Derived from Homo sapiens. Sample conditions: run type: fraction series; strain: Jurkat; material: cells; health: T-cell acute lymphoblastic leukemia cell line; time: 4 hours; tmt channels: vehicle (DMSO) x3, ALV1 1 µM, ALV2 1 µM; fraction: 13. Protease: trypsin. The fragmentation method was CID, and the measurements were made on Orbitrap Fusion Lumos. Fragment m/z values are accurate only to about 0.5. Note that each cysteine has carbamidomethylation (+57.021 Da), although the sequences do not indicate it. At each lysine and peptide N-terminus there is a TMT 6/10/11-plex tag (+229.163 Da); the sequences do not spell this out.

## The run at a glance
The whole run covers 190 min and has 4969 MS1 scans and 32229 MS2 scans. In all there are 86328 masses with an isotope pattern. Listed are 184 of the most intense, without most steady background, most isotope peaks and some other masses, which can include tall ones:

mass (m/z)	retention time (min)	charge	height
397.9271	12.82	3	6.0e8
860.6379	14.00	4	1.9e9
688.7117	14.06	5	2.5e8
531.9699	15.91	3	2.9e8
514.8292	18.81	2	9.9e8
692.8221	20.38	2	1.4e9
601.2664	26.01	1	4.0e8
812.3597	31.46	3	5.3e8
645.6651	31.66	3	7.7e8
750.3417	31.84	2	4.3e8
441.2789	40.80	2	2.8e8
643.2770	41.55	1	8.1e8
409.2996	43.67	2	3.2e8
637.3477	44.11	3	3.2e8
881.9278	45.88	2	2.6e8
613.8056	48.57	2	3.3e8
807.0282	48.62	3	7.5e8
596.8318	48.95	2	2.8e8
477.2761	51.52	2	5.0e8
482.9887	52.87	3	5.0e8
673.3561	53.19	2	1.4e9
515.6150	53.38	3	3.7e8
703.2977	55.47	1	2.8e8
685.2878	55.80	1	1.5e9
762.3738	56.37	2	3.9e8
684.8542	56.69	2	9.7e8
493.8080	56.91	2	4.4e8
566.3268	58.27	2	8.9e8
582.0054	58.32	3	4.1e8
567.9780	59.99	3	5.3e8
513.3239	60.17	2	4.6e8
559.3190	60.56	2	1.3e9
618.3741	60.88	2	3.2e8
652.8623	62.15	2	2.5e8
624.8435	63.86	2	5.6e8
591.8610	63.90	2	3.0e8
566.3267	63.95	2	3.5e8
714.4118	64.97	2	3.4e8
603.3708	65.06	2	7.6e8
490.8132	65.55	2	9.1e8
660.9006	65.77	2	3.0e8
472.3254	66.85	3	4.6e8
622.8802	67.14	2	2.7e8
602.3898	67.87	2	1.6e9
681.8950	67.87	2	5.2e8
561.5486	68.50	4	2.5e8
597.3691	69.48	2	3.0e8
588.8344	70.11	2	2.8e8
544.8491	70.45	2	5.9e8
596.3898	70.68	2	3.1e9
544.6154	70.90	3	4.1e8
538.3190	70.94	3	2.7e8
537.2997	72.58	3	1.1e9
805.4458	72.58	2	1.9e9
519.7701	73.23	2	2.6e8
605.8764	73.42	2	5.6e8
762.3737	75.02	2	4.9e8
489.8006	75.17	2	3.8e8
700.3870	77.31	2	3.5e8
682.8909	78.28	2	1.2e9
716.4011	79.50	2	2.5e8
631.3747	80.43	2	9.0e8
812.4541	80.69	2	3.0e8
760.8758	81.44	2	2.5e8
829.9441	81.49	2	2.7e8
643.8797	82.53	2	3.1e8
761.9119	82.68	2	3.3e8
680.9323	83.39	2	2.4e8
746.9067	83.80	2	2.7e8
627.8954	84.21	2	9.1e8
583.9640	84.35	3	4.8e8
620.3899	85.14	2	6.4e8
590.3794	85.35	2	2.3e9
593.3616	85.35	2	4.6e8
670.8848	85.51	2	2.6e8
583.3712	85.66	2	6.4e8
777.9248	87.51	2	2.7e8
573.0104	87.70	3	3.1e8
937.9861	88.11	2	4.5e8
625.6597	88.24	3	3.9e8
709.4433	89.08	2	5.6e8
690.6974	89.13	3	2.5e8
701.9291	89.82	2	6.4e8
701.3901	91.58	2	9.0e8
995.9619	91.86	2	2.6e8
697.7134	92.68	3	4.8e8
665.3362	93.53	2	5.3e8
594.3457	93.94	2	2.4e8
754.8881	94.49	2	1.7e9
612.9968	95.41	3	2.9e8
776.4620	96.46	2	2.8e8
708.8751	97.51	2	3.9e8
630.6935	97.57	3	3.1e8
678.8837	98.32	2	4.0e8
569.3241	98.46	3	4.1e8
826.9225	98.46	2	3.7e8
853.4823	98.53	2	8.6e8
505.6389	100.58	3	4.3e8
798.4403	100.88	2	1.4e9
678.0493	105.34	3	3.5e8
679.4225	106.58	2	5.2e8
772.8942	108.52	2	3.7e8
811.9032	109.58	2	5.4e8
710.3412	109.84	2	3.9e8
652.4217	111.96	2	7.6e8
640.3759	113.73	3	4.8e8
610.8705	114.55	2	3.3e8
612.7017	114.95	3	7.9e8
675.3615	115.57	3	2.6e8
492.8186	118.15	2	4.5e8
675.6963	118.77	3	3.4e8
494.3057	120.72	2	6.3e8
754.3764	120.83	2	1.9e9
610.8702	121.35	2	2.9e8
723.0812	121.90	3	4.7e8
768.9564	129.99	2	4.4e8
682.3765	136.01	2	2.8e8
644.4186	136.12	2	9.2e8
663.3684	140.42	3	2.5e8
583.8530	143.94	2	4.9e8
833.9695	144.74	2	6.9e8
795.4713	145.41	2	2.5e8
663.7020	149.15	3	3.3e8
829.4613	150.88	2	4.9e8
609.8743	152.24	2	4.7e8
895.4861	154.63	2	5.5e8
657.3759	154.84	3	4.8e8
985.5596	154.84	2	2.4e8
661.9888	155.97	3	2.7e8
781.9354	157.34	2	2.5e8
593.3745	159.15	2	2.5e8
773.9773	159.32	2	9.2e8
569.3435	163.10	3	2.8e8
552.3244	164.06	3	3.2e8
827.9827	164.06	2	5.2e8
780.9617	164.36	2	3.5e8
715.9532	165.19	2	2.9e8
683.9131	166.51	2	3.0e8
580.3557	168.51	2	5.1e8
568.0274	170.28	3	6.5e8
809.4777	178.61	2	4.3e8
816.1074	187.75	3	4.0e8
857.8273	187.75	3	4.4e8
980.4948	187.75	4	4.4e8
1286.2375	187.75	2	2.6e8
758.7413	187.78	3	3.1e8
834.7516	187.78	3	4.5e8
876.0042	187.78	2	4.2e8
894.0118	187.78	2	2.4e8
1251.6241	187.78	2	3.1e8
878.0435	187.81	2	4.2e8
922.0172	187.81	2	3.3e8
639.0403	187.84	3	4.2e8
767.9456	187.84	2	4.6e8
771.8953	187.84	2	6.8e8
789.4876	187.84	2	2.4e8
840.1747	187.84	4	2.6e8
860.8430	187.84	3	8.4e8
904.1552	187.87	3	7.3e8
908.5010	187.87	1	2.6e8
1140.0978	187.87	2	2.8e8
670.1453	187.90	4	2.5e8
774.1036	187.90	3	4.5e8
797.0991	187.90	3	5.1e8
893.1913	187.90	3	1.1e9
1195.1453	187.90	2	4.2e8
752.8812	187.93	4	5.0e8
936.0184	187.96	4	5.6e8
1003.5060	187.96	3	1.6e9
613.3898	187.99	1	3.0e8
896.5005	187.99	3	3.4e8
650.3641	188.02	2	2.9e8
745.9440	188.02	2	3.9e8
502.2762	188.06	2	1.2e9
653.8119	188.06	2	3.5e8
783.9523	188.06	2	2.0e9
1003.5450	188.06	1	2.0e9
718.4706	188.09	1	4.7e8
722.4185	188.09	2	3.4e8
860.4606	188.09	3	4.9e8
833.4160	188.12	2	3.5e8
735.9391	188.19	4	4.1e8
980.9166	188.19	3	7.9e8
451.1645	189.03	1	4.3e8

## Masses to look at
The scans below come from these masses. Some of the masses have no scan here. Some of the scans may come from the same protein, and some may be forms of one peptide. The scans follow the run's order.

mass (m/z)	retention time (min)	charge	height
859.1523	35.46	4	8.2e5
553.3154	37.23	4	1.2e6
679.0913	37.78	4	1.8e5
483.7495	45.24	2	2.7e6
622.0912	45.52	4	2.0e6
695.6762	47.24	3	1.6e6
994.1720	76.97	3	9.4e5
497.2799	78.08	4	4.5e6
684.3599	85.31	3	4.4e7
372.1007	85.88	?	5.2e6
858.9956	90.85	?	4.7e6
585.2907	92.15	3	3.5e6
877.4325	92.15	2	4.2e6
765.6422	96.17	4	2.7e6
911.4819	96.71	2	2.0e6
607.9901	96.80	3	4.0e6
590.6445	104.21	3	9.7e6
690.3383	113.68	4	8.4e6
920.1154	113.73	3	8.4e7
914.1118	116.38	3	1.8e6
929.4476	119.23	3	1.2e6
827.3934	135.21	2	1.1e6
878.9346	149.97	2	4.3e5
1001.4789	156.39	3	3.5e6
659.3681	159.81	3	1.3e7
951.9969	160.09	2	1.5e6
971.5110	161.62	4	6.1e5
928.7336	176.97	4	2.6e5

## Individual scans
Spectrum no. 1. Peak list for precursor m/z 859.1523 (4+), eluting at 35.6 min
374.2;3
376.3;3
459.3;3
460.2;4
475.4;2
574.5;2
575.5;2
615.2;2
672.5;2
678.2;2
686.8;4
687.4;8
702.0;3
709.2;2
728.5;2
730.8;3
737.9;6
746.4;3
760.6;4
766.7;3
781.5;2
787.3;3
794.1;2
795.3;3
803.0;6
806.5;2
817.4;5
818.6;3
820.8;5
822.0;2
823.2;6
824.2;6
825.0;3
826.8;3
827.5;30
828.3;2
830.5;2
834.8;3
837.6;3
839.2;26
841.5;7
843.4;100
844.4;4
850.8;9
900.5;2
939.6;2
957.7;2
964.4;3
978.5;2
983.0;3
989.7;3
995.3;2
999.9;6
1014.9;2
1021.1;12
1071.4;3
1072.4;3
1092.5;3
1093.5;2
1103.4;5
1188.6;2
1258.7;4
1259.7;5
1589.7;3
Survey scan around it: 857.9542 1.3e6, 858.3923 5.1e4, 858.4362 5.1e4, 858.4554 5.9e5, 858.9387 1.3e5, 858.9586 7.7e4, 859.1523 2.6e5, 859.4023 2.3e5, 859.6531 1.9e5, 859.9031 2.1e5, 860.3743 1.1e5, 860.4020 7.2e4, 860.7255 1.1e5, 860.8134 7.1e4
Peptide: LLVSM[Oxidation]CQGNRDENQSINHQM[Oxidation]AQEDAQR, 90%
Source protein: Annexin A7 (ANXA7, P20073)
Ions assigned:
y3 374.2
y6 746.4
y7 817.4
y8 964.4
y9 1092.5
b15^2 989.7
b24^3 1021.1
y14-H2O^2 827.5

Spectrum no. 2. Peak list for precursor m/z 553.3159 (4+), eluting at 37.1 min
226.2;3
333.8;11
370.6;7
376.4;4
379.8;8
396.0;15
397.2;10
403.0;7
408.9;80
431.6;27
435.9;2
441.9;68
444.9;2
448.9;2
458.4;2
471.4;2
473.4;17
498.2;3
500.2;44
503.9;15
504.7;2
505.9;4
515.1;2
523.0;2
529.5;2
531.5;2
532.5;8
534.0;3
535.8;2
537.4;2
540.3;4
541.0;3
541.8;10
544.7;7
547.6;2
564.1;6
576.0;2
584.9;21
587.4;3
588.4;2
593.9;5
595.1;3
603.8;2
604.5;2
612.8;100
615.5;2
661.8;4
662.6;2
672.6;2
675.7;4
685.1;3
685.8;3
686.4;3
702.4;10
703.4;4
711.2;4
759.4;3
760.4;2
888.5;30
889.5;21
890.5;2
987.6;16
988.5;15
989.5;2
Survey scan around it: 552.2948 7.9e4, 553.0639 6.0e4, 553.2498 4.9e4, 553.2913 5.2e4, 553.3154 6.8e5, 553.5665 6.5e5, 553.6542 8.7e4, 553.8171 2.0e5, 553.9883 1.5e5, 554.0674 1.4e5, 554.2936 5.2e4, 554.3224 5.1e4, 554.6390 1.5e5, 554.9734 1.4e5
Peptide: DLEDGEVPQHAGKK, 99%
Source protein: Bromodomain-containing protein 3 (BRD3, Q15059)
Ions assigned:
y1 376.4
y3^2 396.0
y4^2 431.6
y5^2 500.2
y7^2 612.8
y7^3 408.9
y8^3 441.9
y10^3 503.9
b3 587.4
b4 702.4
b5 759.4
b6 888.5
b7 987.6
b3 M+1 588.4
b4 M+1 703.4
b6 M+1 889.5

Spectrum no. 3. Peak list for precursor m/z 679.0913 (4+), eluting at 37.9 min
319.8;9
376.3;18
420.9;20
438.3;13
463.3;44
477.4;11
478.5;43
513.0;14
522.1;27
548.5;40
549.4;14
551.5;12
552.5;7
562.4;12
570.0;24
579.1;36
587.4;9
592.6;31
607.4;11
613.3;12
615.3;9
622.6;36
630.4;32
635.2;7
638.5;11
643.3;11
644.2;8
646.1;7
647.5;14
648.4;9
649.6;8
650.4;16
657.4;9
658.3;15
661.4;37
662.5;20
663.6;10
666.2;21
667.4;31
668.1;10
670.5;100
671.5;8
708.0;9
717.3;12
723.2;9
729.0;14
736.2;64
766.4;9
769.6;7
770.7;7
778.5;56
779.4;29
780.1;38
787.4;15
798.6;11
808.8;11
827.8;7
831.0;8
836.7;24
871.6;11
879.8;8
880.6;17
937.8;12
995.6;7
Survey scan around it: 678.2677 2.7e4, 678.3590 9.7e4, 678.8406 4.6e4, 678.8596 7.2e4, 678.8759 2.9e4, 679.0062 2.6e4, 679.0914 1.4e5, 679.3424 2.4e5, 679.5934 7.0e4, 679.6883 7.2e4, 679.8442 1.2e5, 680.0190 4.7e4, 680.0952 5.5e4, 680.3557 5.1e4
Peptide: AHLSSDDSNSNGDSAQ[Deamidated]VHIATK, 35% or AHLSSDDSNSN[Deamidated]GDSAQVHIATK, 20%
Source protein: A-kinase anchor protein 11 (AKAP11, Q9UKA4), if the peptide is right
Ions assigned for the leading candidate:
y1 376.3
y2 477.4
y3 548.5
y4 661.4
y5 798.6
y10^2 650.4
y12^2 736.2
y14^2 836.7
y16^2 937.8
b2 438.3
b3 551.5
b4 638.5
b4^2 319.8
b6^2 420.9
b7^2 478.5
b9^2 579.1
b10^2 622.6
b12^2 708.0
b14^2 808.8
y3 M+1 549.4
y4 M+1 662.5

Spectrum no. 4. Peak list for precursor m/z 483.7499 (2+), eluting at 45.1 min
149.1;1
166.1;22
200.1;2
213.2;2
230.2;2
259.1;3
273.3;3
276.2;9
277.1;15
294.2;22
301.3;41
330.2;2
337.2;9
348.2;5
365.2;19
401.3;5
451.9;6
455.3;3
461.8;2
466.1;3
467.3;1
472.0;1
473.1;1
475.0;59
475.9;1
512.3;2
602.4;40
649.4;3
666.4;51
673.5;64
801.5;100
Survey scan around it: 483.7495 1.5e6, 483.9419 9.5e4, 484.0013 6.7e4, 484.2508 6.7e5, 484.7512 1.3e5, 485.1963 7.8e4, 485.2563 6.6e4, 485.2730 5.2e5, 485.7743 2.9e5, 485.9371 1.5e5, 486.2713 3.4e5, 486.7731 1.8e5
Peptide: APGFAQM[Oxidation], 99%
Source protein: T-complex protein 1 subunit theta (CCT8, P50990)
Ions assigned:
y1 166.1
y2 294.2
y3 365.2
y6 666.4
b1 301.3
b3 455.3
b4 602.4
b5 673.5
b6 801.5
y2-H2O 276.2
y2-NH3 277.1
y3-NH3 348.2
y6-NH3 649.4
a1 273.3
prec-H2O^2 475.0

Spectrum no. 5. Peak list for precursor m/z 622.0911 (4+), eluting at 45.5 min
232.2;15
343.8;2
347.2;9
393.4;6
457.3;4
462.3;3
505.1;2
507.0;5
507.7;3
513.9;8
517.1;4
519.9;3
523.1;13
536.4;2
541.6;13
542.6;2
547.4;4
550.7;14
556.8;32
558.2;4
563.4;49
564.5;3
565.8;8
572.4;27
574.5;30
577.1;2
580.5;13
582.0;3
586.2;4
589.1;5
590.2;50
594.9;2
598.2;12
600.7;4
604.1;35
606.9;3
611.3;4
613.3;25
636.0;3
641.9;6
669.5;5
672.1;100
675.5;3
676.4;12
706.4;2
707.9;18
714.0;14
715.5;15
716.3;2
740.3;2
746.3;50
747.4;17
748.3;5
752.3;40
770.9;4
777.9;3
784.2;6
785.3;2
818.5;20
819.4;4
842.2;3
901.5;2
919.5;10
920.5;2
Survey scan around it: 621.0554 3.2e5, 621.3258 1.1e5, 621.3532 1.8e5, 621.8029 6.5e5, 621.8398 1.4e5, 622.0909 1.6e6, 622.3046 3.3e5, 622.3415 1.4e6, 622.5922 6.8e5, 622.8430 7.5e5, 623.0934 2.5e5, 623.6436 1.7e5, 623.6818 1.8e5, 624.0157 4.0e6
Peptide: KVVQVSAGDSHTAALTDDGR, 99%
Source protein: Regulator of chromosome condensation (RCC1, P18754)
Ions assigned:
y2 232.2
y3 347.2
y4 462.3
y5 563.4
y6 676.4
y7 747.4
y8 818.5
y9 919.5
y11^2 572.4
b2^2 343.8
b9^2 672.1
b10^2 715.5
b11^3 523.1
b12^3 556.8
b13^3 580.5
b14^3 604.1
b17^3 714.0
b18^3 752.3
b2-NH3 669.5
b6^2 or b12-H2O^3 550.7
y5 M+1 564.5
y7 M+1 748.3
y8 M+1 819.4
y9 M+1 920.5

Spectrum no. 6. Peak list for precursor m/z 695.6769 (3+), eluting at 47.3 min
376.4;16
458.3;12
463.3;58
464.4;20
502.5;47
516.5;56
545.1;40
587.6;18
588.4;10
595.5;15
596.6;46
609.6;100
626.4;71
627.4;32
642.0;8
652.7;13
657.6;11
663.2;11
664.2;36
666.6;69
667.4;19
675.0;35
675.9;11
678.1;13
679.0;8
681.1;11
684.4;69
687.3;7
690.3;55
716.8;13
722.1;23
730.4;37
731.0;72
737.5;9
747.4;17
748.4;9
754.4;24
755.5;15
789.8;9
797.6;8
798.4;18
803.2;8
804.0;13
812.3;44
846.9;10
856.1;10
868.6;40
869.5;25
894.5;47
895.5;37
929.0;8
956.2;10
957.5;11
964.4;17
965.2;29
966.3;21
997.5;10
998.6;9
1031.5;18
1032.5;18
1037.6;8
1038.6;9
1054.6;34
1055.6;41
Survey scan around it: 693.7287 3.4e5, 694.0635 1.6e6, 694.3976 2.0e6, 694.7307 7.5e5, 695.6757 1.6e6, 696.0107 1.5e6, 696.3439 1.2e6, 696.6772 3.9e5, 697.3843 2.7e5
Peptide: VEECFHGENQYSK, 99%
Source protein: Methylcytosine dioxygenase TET2 (TET2, Q6N021)
Ions assigned:
y1 376.4
y2 463.3
y3 626.4
y4 754.4
y5 868.6
y6 997.5
y7 1054.6
y8^2 596.6
b2 458.3
b4 747.4
b5 894.5
b6 1031.5
b6^2 516.5
b7^2 545.1
b8^2 609.6
b9^2 666.6
b10^2 730.4
b11^2 812.3
y4-NH3 737.5
y7-NH3 1037.6
y2 M+1 464.4
y3 M+1 627.4
b4 M+1 748.4
y4 M+1 755.5
y5 M+1 869.5

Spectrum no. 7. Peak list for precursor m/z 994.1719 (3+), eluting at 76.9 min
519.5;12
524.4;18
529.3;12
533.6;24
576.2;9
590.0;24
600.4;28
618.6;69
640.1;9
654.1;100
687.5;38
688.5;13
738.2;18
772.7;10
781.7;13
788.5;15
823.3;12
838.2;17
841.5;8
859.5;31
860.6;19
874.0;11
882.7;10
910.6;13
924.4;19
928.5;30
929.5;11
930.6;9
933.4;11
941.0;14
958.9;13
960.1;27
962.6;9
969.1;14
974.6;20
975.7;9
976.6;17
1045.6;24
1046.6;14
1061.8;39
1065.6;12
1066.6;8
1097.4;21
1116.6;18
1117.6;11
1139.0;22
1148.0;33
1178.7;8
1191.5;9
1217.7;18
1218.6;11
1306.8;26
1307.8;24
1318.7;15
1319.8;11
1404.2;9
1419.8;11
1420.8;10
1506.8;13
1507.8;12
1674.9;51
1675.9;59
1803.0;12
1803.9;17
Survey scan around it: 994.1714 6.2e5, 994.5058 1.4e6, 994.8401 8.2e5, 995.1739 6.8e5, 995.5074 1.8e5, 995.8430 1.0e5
Peptide: PAMAPGSSHLGAPASTTTAADATPSGSLAR, 99%
Source protein: Coronin-1B (CORO1B, Q9BR76)
Ions assigned:
y7 687.5
y8 788.5
y9 859.5
y10 974.6
y11 1045.6
y12 1116.6
y13 1217.7
y14 1318.7
y15 1419.8
y16 1506.8
y18 1674.9
y18^2 838.2
y20 1803.0
y26^2 1191.5
b3 529.3
b4 600.4
b7 841.5
b8 928.5
b9 1065.6
b9^2 533.6
b10 1178.7
b10^2 590.0
b11^2 618.6
b12 1306.8
b12^2 654.1
b14^2 738.2
b15^2 781.7
b17^2 882.7
b18^2 933.4
b21^2 1061.8
b22^2 1097.4
b23^2 1148.0
b8-H2O 910.6
b15-H2O^2 772.7
y7 M+1 688.5
y9 M+1 860.6
b8 M+1 929.5
y10 M+1 975.7
y11 M+1 1046.6
b9 M+1 1066.6
y12 M+1 1117.6
y13 M+1 1218.6
b12 M+1 1307.8
y14 M+1 1319.8
y15 M+1 1420.8
y16 M+1 1507.8
y18 M+1 1675.9
y20 M+1 1803.9

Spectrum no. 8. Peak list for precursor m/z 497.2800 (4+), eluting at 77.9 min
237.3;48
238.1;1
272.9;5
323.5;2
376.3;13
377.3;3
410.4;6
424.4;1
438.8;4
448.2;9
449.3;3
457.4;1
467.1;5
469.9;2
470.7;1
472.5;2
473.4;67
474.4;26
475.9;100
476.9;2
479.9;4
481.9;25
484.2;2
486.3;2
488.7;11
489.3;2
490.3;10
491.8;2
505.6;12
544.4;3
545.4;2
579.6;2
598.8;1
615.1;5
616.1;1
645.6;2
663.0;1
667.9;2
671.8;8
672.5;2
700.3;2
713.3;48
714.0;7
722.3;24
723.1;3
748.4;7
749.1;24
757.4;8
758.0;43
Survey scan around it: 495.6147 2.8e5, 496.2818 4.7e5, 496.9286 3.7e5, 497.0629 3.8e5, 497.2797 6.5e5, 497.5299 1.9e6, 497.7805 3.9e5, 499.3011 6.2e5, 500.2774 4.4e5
Peptide: GHSFSFHGAALTAPK, 99%
Source protein: GDH/6PGL endoplasmic bifunctional protein (H6PD, O95479)
Ions assigned:
y1 376.3
y2 473.4
y2^2 237.3
y3 544.4
y3^2 272.9
b9^2 579.6
b10^2 615.1
b11^2 671.8
b11^3 448.2
b12^2 722.3
b12^3 481.9
b13^2 757.4
b13^3 505.6
y1 M+1 377.3
y2 M+1 474.4

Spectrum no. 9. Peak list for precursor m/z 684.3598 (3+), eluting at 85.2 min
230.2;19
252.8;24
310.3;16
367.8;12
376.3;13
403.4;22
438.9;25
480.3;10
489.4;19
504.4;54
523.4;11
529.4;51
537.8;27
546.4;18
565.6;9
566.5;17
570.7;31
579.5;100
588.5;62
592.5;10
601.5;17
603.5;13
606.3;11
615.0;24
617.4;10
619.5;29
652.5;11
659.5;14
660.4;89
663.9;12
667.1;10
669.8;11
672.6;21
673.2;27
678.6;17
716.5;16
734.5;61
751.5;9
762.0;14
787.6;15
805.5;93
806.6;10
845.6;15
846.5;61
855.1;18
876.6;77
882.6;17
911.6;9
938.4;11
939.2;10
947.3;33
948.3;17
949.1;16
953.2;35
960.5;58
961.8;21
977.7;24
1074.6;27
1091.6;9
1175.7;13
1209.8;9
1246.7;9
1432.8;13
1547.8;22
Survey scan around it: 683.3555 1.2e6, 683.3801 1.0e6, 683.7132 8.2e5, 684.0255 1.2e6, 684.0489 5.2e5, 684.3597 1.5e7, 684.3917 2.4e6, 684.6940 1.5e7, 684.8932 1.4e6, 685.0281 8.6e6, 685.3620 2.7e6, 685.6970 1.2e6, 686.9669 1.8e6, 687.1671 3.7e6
Peptide: no peptide assigned

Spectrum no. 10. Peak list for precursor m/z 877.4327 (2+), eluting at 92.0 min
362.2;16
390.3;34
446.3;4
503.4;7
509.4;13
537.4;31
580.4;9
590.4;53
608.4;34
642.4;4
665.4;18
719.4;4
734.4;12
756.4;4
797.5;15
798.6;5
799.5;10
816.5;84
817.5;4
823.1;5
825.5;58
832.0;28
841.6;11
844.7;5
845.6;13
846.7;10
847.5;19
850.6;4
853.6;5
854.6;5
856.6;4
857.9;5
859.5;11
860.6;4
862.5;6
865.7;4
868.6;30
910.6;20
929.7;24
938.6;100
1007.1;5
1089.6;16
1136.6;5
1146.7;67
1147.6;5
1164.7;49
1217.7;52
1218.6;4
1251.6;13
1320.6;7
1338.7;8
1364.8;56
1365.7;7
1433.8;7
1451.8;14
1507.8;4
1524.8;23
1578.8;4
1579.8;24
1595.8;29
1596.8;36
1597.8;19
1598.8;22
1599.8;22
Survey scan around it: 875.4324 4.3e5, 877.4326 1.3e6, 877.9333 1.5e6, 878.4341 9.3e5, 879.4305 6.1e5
Peptide: CFAGCLPESSLQR, 99%
Source protein: TBC1 domain family member 7 (TBC1D7, Q9P0N9)
Ions assigned:
y4 503.4
y5 590.4
y6 719.4
y7 816.5
y8 929.7
y9 1089.6
y10 1146.7
y11 1217.7
y12 1364.8
b1 390.3
b2 537.4
b3 608.4
b4 665.4
b5 825.5
b6 938.6
b8 1164.7
b9 1251.6
b10 1338.7
b11 1451.8
b12 1579.8
y7-NH3 799.5
b10-H2O 1320.6
b11-H2O 1433.8
a1 362.2
a2 509.4
a3 580.4
a5 797.5
a6 910.6
a8 1136.6
prec-H2O^2 868.6
y7 M+1 817.5
y10 M+1 1147.6
y11 M+1 1218.6
y12 M+1 1365.7

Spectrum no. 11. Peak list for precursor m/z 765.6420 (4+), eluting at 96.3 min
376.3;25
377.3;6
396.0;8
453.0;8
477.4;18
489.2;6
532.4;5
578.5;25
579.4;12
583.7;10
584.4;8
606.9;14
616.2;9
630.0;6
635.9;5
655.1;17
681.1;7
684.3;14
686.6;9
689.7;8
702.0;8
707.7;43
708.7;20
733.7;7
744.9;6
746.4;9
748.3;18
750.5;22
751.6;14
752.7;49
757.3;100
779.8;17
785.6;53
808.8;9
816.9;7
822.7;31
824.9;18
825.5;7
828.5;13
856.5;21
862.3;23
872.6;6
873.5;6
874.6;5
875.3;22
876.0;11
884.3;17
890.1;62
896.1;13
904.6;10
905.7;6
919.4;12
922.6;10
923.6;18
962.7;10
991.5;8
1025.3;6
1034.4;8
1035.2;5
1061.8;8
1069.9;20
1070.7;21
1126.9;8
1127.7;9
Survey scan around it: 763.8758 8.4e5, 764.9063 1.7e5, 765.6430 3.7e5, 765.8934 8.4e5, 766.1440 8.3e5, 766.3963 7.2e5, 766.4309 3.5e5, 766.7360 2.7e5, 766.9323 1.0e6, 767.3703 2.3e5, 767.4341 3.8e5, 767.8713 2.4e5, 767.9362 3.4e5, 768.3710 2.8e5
Peptide: no reliable match

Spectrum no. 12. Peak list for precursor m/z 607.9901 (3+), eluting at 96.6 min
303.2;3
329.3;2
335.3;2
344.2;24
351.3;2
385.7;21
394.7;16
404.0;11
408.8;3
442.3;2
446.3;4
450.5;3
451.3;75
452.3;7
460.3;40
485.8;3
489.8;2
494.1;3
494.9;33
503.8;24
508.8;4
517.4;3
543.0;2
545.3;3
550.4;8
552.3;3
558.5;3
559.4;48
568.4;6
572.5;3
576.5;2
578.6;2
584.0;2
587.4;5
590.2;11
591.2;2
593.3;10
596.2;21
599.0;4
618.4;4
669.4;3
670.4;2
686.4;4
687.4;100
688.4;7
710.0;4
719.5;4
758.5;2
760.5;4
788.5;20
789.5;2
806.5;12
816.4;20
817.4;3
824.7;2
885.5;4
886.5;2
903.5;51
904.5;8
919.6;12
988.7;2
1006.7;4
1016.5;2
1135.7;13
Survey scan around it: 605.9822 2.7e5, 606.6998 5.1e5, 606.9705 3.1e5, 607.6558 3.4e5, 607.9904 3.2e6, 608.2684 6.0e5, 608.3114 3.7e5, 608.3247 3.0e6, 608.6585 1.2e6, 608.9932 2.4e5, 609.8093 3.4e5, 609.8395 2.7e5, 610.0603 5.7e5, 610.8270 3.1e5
Peptide: TSVTTSISEPWTQR, 99%
Source protein: A-kinase anchor protein 11 (AKAP11, Q9UKA4)
Ions assigned:
y4 590.2
y5 687.4
y5^2 344.2
y6 816.4
y6^2 408.8
y7 903.5
y8 1016.5
y8^2 508.8
y9^2 552.3
b3 517.4
b4 618.4
b5 719.5
b6 806.5
b7 919.6
b7^2 460.3
b8 1006.7
b8^2 503.8
b9 1135.7
b9^2 568.4
b11^2 710.0
b12^2 760.5
y5-H2O 669.4
y7-H2O 885.5
b6-H2O 788.5
b7-H2O^2 451.3
b8-H2O^2 494.9
b9-H2O^2 559.4
y4 M+1 591.2
y5 M+1 688.4
b6-H2O M+1 789.5
y6 M+1 817.4
y7 M+1 904.5

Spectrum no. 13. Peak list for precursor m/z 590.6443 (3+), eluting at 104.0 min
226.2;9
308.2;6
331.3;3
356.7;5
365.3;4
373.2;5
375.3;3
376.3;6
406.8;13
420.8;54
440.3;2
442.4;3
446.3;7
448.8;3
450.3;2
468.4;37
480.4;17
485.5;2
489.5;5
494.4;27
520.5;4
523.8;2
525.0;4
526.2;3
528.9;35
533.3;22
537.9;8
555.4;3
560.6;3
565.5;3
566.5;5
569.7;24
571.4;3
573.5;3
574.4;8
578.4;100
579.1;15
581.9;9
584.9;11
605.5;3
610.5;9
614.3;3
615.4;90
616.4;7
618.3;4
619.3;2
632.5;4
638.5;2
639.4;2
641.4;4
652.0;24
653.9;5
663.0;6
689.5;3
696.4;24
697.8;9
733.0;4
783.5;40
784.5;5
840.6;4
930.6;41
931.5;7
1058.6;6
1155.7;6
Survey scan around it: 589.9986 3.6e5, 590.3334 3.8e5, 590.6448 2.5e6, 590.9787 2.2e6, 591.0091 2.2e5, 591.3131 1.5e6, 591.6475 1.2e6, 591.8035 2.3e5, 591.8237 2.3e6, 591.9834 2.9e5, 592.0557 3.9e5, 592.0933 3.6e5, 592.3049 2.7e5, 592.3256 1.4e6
Peptide: THFPQFSYSASIR, 99%
Source protein: RAC-beta serine/threonine-protein kinase (AKT2, P31751)
Ions assigned:
y3 375.3
y4 446.3
y5 533.3
y6 696.4
y7 783.5
y8 930.6
y9 1058.6
y10 1155.7
y10^2 578.4
y11^2 652.0
b1 331.3
b2 468.4
b3 615.4
b4^2 356.7
b5 840.6
b5^2 420.8
b6^2 494.4
b7^2 537.9
b9^2 663.0
b2-H2O 450.3
b7-H2O^2 528.9
b8-H2O^2 610.5
a2 440.3
prec-H2O^3 584.9
b3 M+1 616.4
y7 M+1 784.5
y8 M+1 931.5

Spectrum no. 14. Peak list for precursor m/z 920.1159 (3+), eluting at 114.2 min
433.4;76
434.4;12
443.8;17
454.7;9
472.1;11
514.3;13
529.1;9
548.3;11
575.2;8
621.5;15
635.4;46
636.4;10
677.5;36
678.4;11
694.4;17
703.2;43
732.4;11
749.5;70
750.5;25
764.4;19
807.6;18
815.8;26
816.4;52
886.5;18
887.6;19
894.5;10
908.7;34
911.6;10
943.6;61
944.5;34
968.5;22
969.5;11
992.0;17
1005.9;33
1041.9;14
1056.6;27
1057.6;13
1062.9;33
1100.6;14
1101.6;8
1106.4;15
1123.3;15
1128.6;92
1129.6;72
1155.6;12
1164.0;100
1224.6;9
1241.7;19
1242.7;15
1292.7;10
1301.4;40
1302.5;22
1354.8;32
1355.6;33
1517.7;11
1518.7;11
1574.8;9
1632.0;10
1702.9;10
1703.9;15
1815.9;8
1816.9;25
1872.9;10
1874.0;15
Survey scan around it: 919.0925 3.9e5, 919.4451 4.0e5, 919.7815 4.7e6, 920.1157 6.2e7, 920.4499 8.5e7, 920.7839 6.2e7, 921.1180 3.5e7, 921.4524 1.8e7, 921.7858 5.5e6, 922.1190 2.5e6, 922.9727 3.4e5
Peptide: GNLYSFGCPEYGQLGHNSDGK, 99%
Source protein: Protein RCC2 (RCC2, Q9P258)
Ions assigned:
y2 433.4
y3 548.3
y4 635.4
y5 749.5
y6 886.5
y6^2 443.8
y7 943.6
y8 1056.6
y8^2 529.1
y10 1241.7
y10^2 621.5
y11^2 703.2
y13^2 815.8
y17^2 1041.9
y18^2 1123.3
b3 514.3
b4 677.5
b5 764.4
b6 911.6
b7 968.5
b8 1128.6
b10 1354.8
b11 1517.7
b12 1574.8
b13 1702.9
b14 1815.9
b14^2 908.7
b15 1872.9
b16^2 1005.9
b17^2 1062.9
b18^2 1106.4
b19^2 1164.0
y5-NH3 732.4
y10-NH3 1224.6
b6-NH3 894.5
y2 M+1 434.4
y4 M+1 636.4
b4 M+1 678.4
y5 M+1 750.5
y7 M+1 944.5
b7 M+1 969.5
y8 M+1 1057.6
b8 M+1 1129.6
y10 M+1 1242.7
b10 M+1 1355.6
b11 M+1 1518.7

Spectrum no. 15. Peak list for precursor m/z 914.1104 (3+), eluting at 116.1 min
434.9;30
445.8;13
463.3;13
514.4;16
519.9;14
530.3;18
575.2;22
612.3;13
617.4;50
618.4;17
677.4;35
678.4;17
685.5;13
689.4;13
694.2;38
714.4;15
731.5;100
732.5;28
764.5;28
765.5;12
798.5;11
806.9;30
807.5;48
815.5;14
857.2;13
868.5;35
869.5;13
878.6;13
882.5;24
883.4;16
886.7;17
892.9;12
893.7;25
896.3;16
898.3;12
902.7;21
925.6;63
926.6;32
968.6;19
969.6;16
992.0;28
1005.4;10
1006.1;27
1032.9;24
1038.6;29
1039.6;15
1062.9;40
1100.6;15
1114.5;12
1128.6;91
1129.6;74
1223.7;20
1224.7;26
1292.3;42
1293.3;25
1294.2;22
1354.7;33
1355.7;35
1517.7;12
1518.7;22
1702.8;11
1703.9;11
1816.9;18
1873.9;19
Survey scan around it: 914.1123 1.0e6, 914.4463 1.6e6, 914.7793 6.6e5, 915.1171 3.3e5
Relative to scan 14, this peptide measures about 18.02 Da lighter. Shared peaks include that scan's b5, b7, b8, b10, b11, b13, b16^2 and b17^2. Shifted by that mass, divided by the ion's charge: that scan's y3 to 530.3, y4 to 617.4, y5 to 731.5, y6 to 868.5, y6^2 to 434.9.
Peptide: GNLYSFGCPEYGQLGHNSD[Dehydrated]GK, 75% or GNLYSFGCPEYGQLGHNS[Dehydrated]DGK, 15%
Source protein: Protein RCC2 (RCC2, Q9P258)
Ions assigned for the leading candidate:
y3 530.3
y4 617.4
y5 731.5
y6 868.5
y6^2 434.9
y7 925.6
y8 1038.6
y8^2 519.9
y10 1223.7
y10^2 612.3
y11^2 694.2
y13^2 806.9
y17^2 1032.9
b3 514.4
b4 677.4
b5 764.5
b7 968.6
b8 1128.6
b10 1354.7
b11 1517.7
b13 1702.8
b16^2 1005.4
b17^2 1062.9
y5-NH3 714.4
a8 1100.6
y7^2 or y11^3 463.3
y4 M+1 618.4
b4 M+1 678.4
y5 M+1 732.5
b5 M+1 765.5
y6 M+1 869.5
y7 M+1 926.6
y8 M+1 1039.6
b8 M+1 1129.6
b10 M+1 1355.7
b13 M+1 1703.9

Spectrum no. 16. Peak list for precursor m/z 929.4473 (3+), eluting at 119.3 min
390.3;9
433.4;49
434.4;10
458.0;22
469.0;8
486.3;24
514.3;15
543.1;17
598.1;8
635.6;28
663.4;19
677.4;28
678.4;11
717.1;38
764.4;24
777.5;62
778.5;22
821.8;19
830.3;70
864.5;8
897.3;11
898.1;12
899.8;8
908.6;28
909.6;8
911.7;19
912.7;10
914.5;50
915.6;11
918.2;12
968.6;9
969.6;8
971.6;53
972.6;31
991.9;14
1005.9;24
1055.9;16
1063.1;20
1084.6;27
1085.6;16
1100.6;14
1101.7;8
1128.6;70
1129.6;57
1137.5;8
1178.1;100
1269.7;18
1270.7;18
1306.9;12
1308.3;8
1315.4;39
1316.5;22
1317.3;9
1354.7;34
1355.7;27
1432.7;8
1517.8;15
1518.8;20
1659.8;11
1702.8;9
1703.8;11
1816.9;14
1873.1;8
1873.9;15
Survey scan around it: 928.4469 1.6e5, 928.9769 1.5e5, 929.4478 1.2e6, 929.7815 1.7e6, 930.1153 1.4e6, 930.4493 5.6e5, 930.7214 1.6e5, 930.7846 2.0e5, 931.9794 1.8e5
Compared with scan 14, this peptide measures about 27.99 Da heavier. Shared peaks include that scan's b8, b10, b11, b13, b14^2, b15, b16^2 and y2. Moved by the same mass, divided by the ion's charge: that scan's y4 to 663.4, y5 to 777.5, y6 to 914.5, y6^2 to 458.0, y7 to 971.6.
Peptide: GNLYSFGCPEYGQLGHNS[Formyl]DGK, 85%
Source protein: Protein RCC2 (RCC2, Q9P258)
Ions assigned:
y2 433.4
y4 663.4
y5 777.5
y6 914.5
y6^2 458.0
y7 971.6
y8 1084.6
y8^2 543.1
y10 1269.7
y10^2 635.6
y11 1432.7
y11^2 717.1
y13^2 830.3
y17^2 1055.9
y18^2 1137.5
b3 514.3
b4 677.4
b5 764.4
b6 911.7
b7 968.6
b8 1128.6
b10 1354.7
b11 1517.8
b13 1702.8
b14^2 908.6
b15 1873.1
b16^2 1005.9
a8 1100.6
y7^2 or a3 486.3
y2 M+1 434.4
b4 M+1 678.4
y5 M+1 778.5
b6 M+1 912.7
y6 M+1 915.6
y7 M+1 972.6
y8 M+1 1085.6
b8 M+1 1129.6
y10 M+1 1270.7
b10 M+1 1355.7
b13 M+1 1703.8

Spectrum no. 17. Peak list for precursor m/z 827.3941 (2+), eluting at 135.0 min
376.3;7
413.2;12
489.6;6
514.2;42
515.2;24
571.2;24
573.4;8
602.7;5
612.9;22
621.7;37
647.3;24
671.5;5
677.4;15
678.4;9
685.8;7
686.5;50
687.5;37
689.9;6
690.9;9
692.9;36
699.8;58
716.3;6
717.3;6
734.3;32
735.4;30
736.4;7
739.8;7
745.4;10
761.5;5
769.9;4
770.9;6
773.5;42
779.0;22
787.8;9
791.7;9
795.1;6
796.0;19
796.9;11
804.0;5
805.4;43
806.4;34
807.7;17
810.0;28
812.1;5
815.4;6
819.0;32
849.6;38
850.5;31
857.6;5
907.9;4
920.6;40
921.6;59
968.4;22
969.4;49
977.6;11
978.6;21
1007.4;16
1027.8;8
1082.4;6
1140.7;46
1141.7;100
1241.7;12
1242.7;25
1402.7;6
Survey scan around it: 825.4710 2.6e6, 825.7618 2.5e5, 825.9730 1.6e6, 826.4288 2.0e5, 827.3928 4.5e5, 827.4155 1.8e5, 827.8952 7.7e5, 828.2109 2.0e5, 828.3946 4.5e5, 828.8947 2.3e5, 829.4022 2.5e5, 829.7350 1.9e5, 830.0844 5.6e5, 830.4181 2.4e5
Peptide: GASQIYAGYTCSF, 99%
Source protein: Protein RCC2 (RCC2, Q9P258)
Ions assigned:
y3 413.2
y4 514.2
y5 677.4
y6 734.3
y7 805.4
y8 968.4
b4 573.4
b5 686.5
b6 849.6
b7 920.6
b8 977.6
b9 1140.7
b10 1241.7
y6-H2O 716.3

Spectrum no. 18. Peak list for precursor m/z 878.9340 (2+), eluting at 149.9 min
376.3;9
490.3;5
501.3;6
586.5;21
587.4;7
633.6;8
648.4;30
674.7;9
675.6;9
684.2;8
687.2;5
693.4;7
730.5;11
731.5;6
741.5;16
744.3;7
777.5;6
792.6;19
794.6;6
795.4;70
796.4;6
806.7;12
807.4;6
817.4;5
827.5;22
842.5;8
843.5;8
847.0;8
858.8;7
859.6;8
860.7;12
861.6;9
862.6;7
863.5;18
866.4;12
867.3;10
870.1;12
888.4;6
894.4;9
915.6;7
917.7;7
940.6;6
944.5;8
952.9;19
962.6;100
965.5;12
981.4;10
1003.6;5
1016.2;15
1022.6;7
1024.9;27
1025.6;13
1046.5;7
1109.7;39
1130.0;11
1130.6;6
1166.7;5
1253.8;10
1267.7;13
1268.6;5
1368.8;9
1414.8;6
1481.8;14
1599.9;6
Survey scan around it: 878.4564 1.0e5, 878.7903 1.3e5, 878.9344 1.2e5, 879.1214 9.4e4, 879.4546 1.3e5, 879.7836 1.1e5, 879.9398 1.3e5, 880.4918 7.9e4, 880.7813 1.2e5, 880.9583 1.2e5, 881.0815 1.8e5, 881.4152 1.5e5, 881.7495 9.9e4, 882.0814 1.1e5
Peptide: YDGQVAVFGSDLQE, 99%
Source protein: Ubiquitin-like modifier-activating enzyme 1 (UBA1, P22314)
Ions assigned:
y6 648.4
y7 795.4
y8 894.4
y9 965.5
b4 693.4
b5 792.6
b6 863.5
b7 962.6
b8 1109.7
b9 1166.7
b10 1253.8
b11 1368.8
b12 1481.8
y7-H2O 777.5
y10-H2O 1046.5
b2-H2O 490.3
prec-H2O^2 870.1
y7 M+1 796.4

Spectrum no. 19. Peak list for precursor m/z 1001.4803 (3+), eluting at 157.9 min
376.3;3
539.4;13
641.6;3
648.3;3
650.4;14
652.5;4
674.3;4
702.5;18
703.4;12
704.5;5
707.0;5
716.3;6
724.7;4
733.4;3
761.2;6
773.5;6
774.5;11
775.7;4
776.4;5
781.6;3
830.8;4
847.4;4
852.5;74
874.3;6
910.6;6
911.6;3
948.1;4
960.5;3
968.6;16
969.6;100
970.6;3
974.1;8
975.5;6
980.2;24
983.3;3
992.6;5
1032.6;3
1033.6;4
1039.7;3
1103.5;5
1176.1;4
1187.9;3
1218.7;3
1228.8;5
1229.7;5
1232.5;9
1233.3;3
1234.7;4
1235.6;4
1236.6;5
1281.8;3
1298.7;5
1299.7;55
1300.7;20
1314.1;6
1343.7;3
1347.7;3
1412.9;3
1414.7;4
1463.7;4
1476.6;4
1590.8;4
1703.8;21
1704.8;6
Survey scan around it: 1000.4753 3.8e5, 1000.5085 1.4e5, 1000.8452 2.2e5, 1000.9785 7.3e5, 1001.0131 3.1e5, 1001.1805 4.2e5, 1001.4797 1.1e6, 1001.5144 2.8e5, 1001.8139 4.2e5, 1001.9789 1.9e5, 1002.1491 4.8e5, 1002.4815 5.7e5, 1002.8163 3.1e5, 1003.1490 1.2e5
Peptide: DELEMQQDEENLPYEEEIYK, 99%
Source protein: N(6)-adenosine-methyltransferase non-catalytic subunit METTL14 (METTL14, Q9HCE5)
Ions assigned:
y1 376.3
y2 539.4
y3 652.5
y4 781.6
y5 910.6
y6 1039.7
y8 1299.7
y8^2 650.4
y9 1412.9
y9^2 707.0
b4 716.3
b5 847.4
b6 975.5
b7 1103.5
b8 1218.7
b9 1347.7
b10 1476.6
b11 1590.8
b12 1703.8
b12^2 852.5
b17^2 1176.1
b18^2 1232.5
b19^2 1314.1
y8-H2O 1281.8
y5 M+1 911.6
y8 M+1 1300.7
b12 M+1 1704.8

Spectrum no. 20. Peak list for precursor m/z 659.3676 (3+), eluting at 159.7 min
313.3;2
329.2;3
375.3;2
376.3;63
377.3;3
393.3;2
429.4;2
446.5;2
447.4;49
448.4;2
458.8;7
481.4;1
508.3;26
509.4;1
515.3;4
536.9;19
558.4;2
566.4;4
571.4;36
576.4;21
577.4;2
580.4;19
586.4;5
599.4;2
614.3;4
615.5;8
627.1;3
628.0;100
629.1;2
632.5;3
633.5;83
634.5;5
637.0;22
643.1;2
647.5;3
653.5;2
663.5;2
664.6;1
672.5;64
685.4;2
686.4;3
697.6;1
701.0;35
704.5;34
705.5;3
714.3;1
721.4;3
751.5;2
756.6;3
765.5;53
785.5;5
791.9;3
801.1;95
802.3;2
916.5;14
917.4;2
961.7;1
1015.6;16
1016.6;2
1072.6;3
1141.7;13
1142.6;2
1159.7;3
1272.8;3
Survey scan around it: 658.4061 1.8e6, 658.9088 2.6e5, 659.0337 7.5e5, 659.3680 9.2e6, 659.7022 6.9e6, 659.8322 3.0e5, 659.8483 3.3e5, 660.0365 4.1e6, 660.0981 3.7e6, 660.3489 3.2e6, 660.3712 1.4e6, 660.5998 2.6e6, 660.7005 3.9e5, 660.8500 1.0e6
Peptide: QQIDAMVGSLAGEAK, 99%
Source protein: Transcription initiation factor TFIID subunit 5 (TAF5, Q15542)
Ions assigned:
y1 376.3
y2 447.4
y3 576.4
y4 633.5
y5 704.5
y8 961.7
b3 599.4
b5 785.5
b6 916.5
b7 1015.6
b7^2 508.3
b8 1072.6
b8^2 536.9
b9 1159.7
b9^2 580.4
b10 1272.8
b10^2 637.0
b11^2 672.5
b12^2 701.0
b13^2 765.5
b14^2 801.1
y4-H2O 615.5
b9-H2O 1141.7
b10-H2O^2 628.0
b13-H2O^2 756.6
a3 571.4
prec-H2O^3 653.5
y1 M+1 377.3
y2 M+1 448.4
y3 M+1 577.4
y4 M+1 634.5
y5 M+1 705.5
b6 M+1 917.4
b7 M+1 1016.6

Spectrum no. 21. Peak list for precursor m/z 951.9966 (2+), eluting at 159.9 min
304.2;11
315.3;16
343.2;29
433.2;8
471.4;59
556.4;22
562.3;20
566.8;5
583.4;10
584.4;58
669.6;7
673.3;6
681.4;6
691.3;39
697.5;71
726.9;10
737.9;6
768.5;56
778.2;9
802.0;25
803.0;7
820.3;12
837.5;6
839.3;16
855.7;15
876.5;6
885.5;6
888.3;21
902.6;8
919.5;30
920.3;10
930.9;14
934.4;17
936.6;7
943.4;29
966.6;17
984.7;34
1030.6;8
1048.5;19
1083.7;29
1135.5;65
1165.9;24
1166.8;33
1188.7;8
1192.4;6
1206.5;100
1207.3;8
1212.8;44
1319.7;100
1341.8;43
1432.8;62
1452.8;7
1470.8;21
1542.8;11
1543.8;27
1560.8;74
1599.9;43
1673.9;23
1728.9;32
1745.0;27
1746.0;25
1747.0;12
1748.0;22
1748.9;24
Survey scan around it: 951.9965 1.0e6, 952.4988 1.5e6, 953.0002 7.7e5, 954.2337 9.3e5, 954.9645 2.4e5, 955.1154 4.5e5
Peptide: IQILASEVEEEEER, 99%
Source protein: Centromere protein Q (CENPQ, Q7L2Z9)
Ions assigned:
y2 304.2
y3 433.2
y4 562.3
y5 691.3
y6 820.3
y7 919.5
y8 1048.5
y9 1135.5
y10 1206.5
y11 1319.7
y12 1432.8
y13 1560.8
b1 343.2
b2 471.4
b3 584.4
b4 697.5
b5 768.5
b6 855.7
b7 984.7
b8 1083.7
b9 1212.8
b10 1341.8
b11 1470.8
b12 1599.9
b13 1728.9
y5-H2O 673.3
y8-H2O 1030.6
y13-H2O 1542.8
y13-NH3 1543.8
b6-H2O 837.5
b7-H2O 966.6
b11-H2O 1452.8
a1 315.3
a3 556.4
a4 669.6
prec-H2O^2 943.4
y7 M+1 920.3

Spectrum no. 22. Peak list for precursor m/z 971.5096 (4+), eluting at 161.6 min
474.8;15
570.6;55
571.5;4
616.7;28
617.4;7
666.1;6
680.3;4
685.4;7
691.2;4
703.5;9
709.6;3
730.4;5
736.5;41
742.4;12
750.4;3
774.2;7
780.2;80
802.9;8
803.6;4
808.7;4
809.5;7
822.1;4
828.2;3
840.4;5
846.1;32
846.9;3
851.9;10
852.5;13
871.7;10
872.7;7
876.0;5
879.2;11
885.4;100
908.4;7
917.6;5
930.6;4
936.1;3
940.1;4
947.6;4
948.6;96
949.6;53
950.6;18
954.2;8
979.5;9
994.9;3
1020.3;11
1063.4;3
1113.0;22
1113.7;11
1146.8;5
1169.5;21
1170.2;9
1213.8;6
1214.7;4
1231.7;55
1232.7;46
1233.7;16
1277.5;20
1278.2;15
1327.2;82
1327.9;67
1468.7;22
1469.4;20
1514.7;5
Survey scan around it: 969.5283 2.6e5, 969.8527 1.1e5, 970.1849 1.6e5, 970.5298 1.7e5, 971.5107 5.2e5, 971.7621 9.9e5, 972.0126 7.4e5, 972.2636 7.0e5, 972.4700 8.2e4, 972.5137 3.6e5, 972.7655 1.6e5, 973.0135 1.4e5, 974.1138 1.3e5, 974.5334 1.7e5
Peptide: VSGPDPKPGSNCSPAQSVLSEVPSVPTN[Deamidated]GMAK, 85%
Source protein: Ubiquitin-like modifier-activating enzyme 1 (UBA1, P22314)
Ions assigned:
y5 750.4
y7 948.6
y7^2 474.8
y10 1231.7
y10^2 616.7
y11^2 666.1
y12^2 730.4
y13^2 774.2
b5 685.4
b10^2 691.2
b12^2 828.2
b13^2 871.7
b18^2 1113.0
b19^2 1169.5
b21^2 1277.5
b22^2 1327.2
b25^2 1468.7
y7-H2O 930.6
y10-H2O 1213.8
b7^2 or b4 570.6
y7 M+1 949.6
y10 M+1 1232.7

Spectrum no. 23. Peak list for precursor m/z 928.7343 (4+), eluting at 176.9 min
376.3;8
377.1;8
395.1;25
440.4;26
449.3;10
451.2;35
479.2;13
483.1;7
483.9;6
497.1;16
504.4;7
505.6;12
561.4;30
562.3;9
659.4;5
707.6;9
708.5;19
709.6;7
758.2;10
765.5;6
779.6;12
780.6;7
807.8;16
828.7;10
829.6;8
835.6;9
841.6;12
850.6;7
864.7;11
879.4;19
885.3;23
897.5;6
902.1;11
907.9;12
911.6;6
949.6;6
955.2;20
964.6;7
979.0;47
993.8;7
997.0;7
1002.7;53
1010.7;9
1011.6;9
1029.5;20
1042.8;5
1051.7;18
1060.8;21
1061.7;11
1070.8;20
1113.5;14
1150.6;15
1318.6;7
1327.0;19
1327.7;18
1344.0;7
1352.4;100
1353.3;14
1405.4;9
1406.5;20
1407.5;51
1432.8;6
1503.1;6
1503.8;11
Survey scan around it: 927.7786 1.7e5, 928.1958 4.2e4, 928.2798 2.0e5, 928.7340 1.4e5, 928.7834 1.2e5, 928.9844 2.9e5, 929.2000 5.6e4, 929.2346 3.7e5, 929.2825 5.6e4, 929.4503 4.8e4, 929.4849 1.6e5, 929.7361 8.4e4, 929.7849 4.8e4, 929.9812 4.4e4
Peptide: TGLGTHTIPDYEVLSNEPHETMPIAAFGQK, 99%
Source protein: Protein lin-9 homolog (LIN9, Q5TKA1)
Ions assigned:
y1 376.3
y2 504.4
y3 561.4
y4 708.5
y5 779.6
y6 850.6
y8 1060.8
y13^2 828.7
y16^2 993.8
b5 659.4
b7 897.5
b7^2 449.3
b8 1010.7
b12^2 758.2
b15^2 907.9
b16^2 964.6
b17^2 1029.5
b22^2 1327.0
b26^2 1503.1
y8-H2O 1042.8
b13^2 or b20^3 807.8
y3 M+1 562.3
y4 M+1 709.6
y5 M+1 780.6
y8 M+1 1061.7

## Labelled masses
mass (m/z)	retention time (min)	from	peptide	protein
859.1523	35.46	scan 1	LLVSM[Oxidation]CQGNRDENQSINHQM[Oxidation]AQEDAQR	ANXA7
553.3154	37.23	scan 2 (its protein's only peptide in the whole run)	DLEDGEVPQHAGKK	BRD3 (rests on one peptide)
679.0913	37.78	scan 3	AHLSSDDSNSNGDSAQ[Deamidated]VHIATK (only a guess)	AKAP11, if the peptide is right
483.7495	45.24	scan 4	APGFAQM[Oxidation]	CCT8
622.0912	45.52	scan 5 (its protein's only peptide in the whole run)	KVVQVSAGDSHTAALTDDGR	RCC1 (rests on one peptide)
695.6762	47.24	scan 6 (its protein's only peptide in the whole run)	VEECFHGENQYSK	TET2 (rests on one peptide)
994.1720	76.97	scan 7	PAMAPGSSHLGAPASTTTAADATPSGSLAR	CORO1B
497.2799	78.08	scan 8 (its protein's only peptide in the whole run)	GHSFSFHGAALTAPK	H6PD (rests on one peptide)
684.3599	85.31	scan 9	no label	-
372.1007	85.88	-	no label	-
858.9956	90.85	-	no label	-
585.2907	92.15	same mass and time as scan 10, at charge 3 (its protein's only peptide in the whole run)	CFAGCLPESSLQR	TBC1D7 (rests on one peptide)
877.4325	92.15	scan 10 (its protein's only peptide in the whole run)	CFAGCLPESSLQR	TBC1D7 (rests on one peptide)
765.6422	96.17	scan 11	no label	-
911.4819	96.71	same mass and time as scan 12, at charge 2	TSVTTSISEPWTQR	AKAP11
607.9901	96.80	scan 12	TSVTTSISEPWTQR	AKAP11
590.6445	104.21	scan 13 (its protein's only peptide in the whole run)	THFPQFSYSASIR	AKT2 (rests on one peptide)
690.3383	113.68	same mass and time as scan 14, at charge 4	GNLYSFGCPEYGQLGHNSDGK	RCC2
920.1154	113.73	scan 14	GNLYSFGCPEYGQLGHNSDGK	RCC2
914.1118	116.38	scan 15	GNLYSFGCPEYGQLGHNSD[Dehydrated]GK (site uncertain)	RCC2
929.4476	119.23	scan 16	GNLYSFGCPEYGQLGHNS[Formyl]DGK	RCC2
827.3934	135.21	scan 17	GASQIYAGYTCSF	RCC2
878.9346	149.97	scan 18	YDGQVAVFGSDLQE	UBA1
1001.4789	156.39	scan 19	DELEMQQDEENLPYEEEIYK	METTL14
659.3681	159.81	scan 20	QQIDAMVGSLAGEAK	TAF5
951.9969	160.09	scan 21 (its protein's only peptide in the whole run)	IQILASEVEEEEER	CENPQ (rests on one peptide)
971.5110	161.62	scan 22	VSGPDPKPGSNCSPAQSVLSEVPSVPTN[Deamidated]GMAK	UBA1
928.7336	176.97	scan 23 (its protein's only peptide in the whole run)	TGLGTHTIPDYEVLSNEPHETMPIAAFGQK	LIN9 (rests on one peptide)

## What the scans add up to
- Scans 14, 15, 16 and 17: 2 peptides of Protein RCC2 (RCC2, Q9P258). These scans cover residues 273-293 and 385-397 of its 522 residues.
- Scans 18 and 22: 2 peptides of Ubiquitin-like modifier-activating enzyme 1 (UBA1, P22314). These scans cover residues 12-43 and 451-464 of its 1058 residues.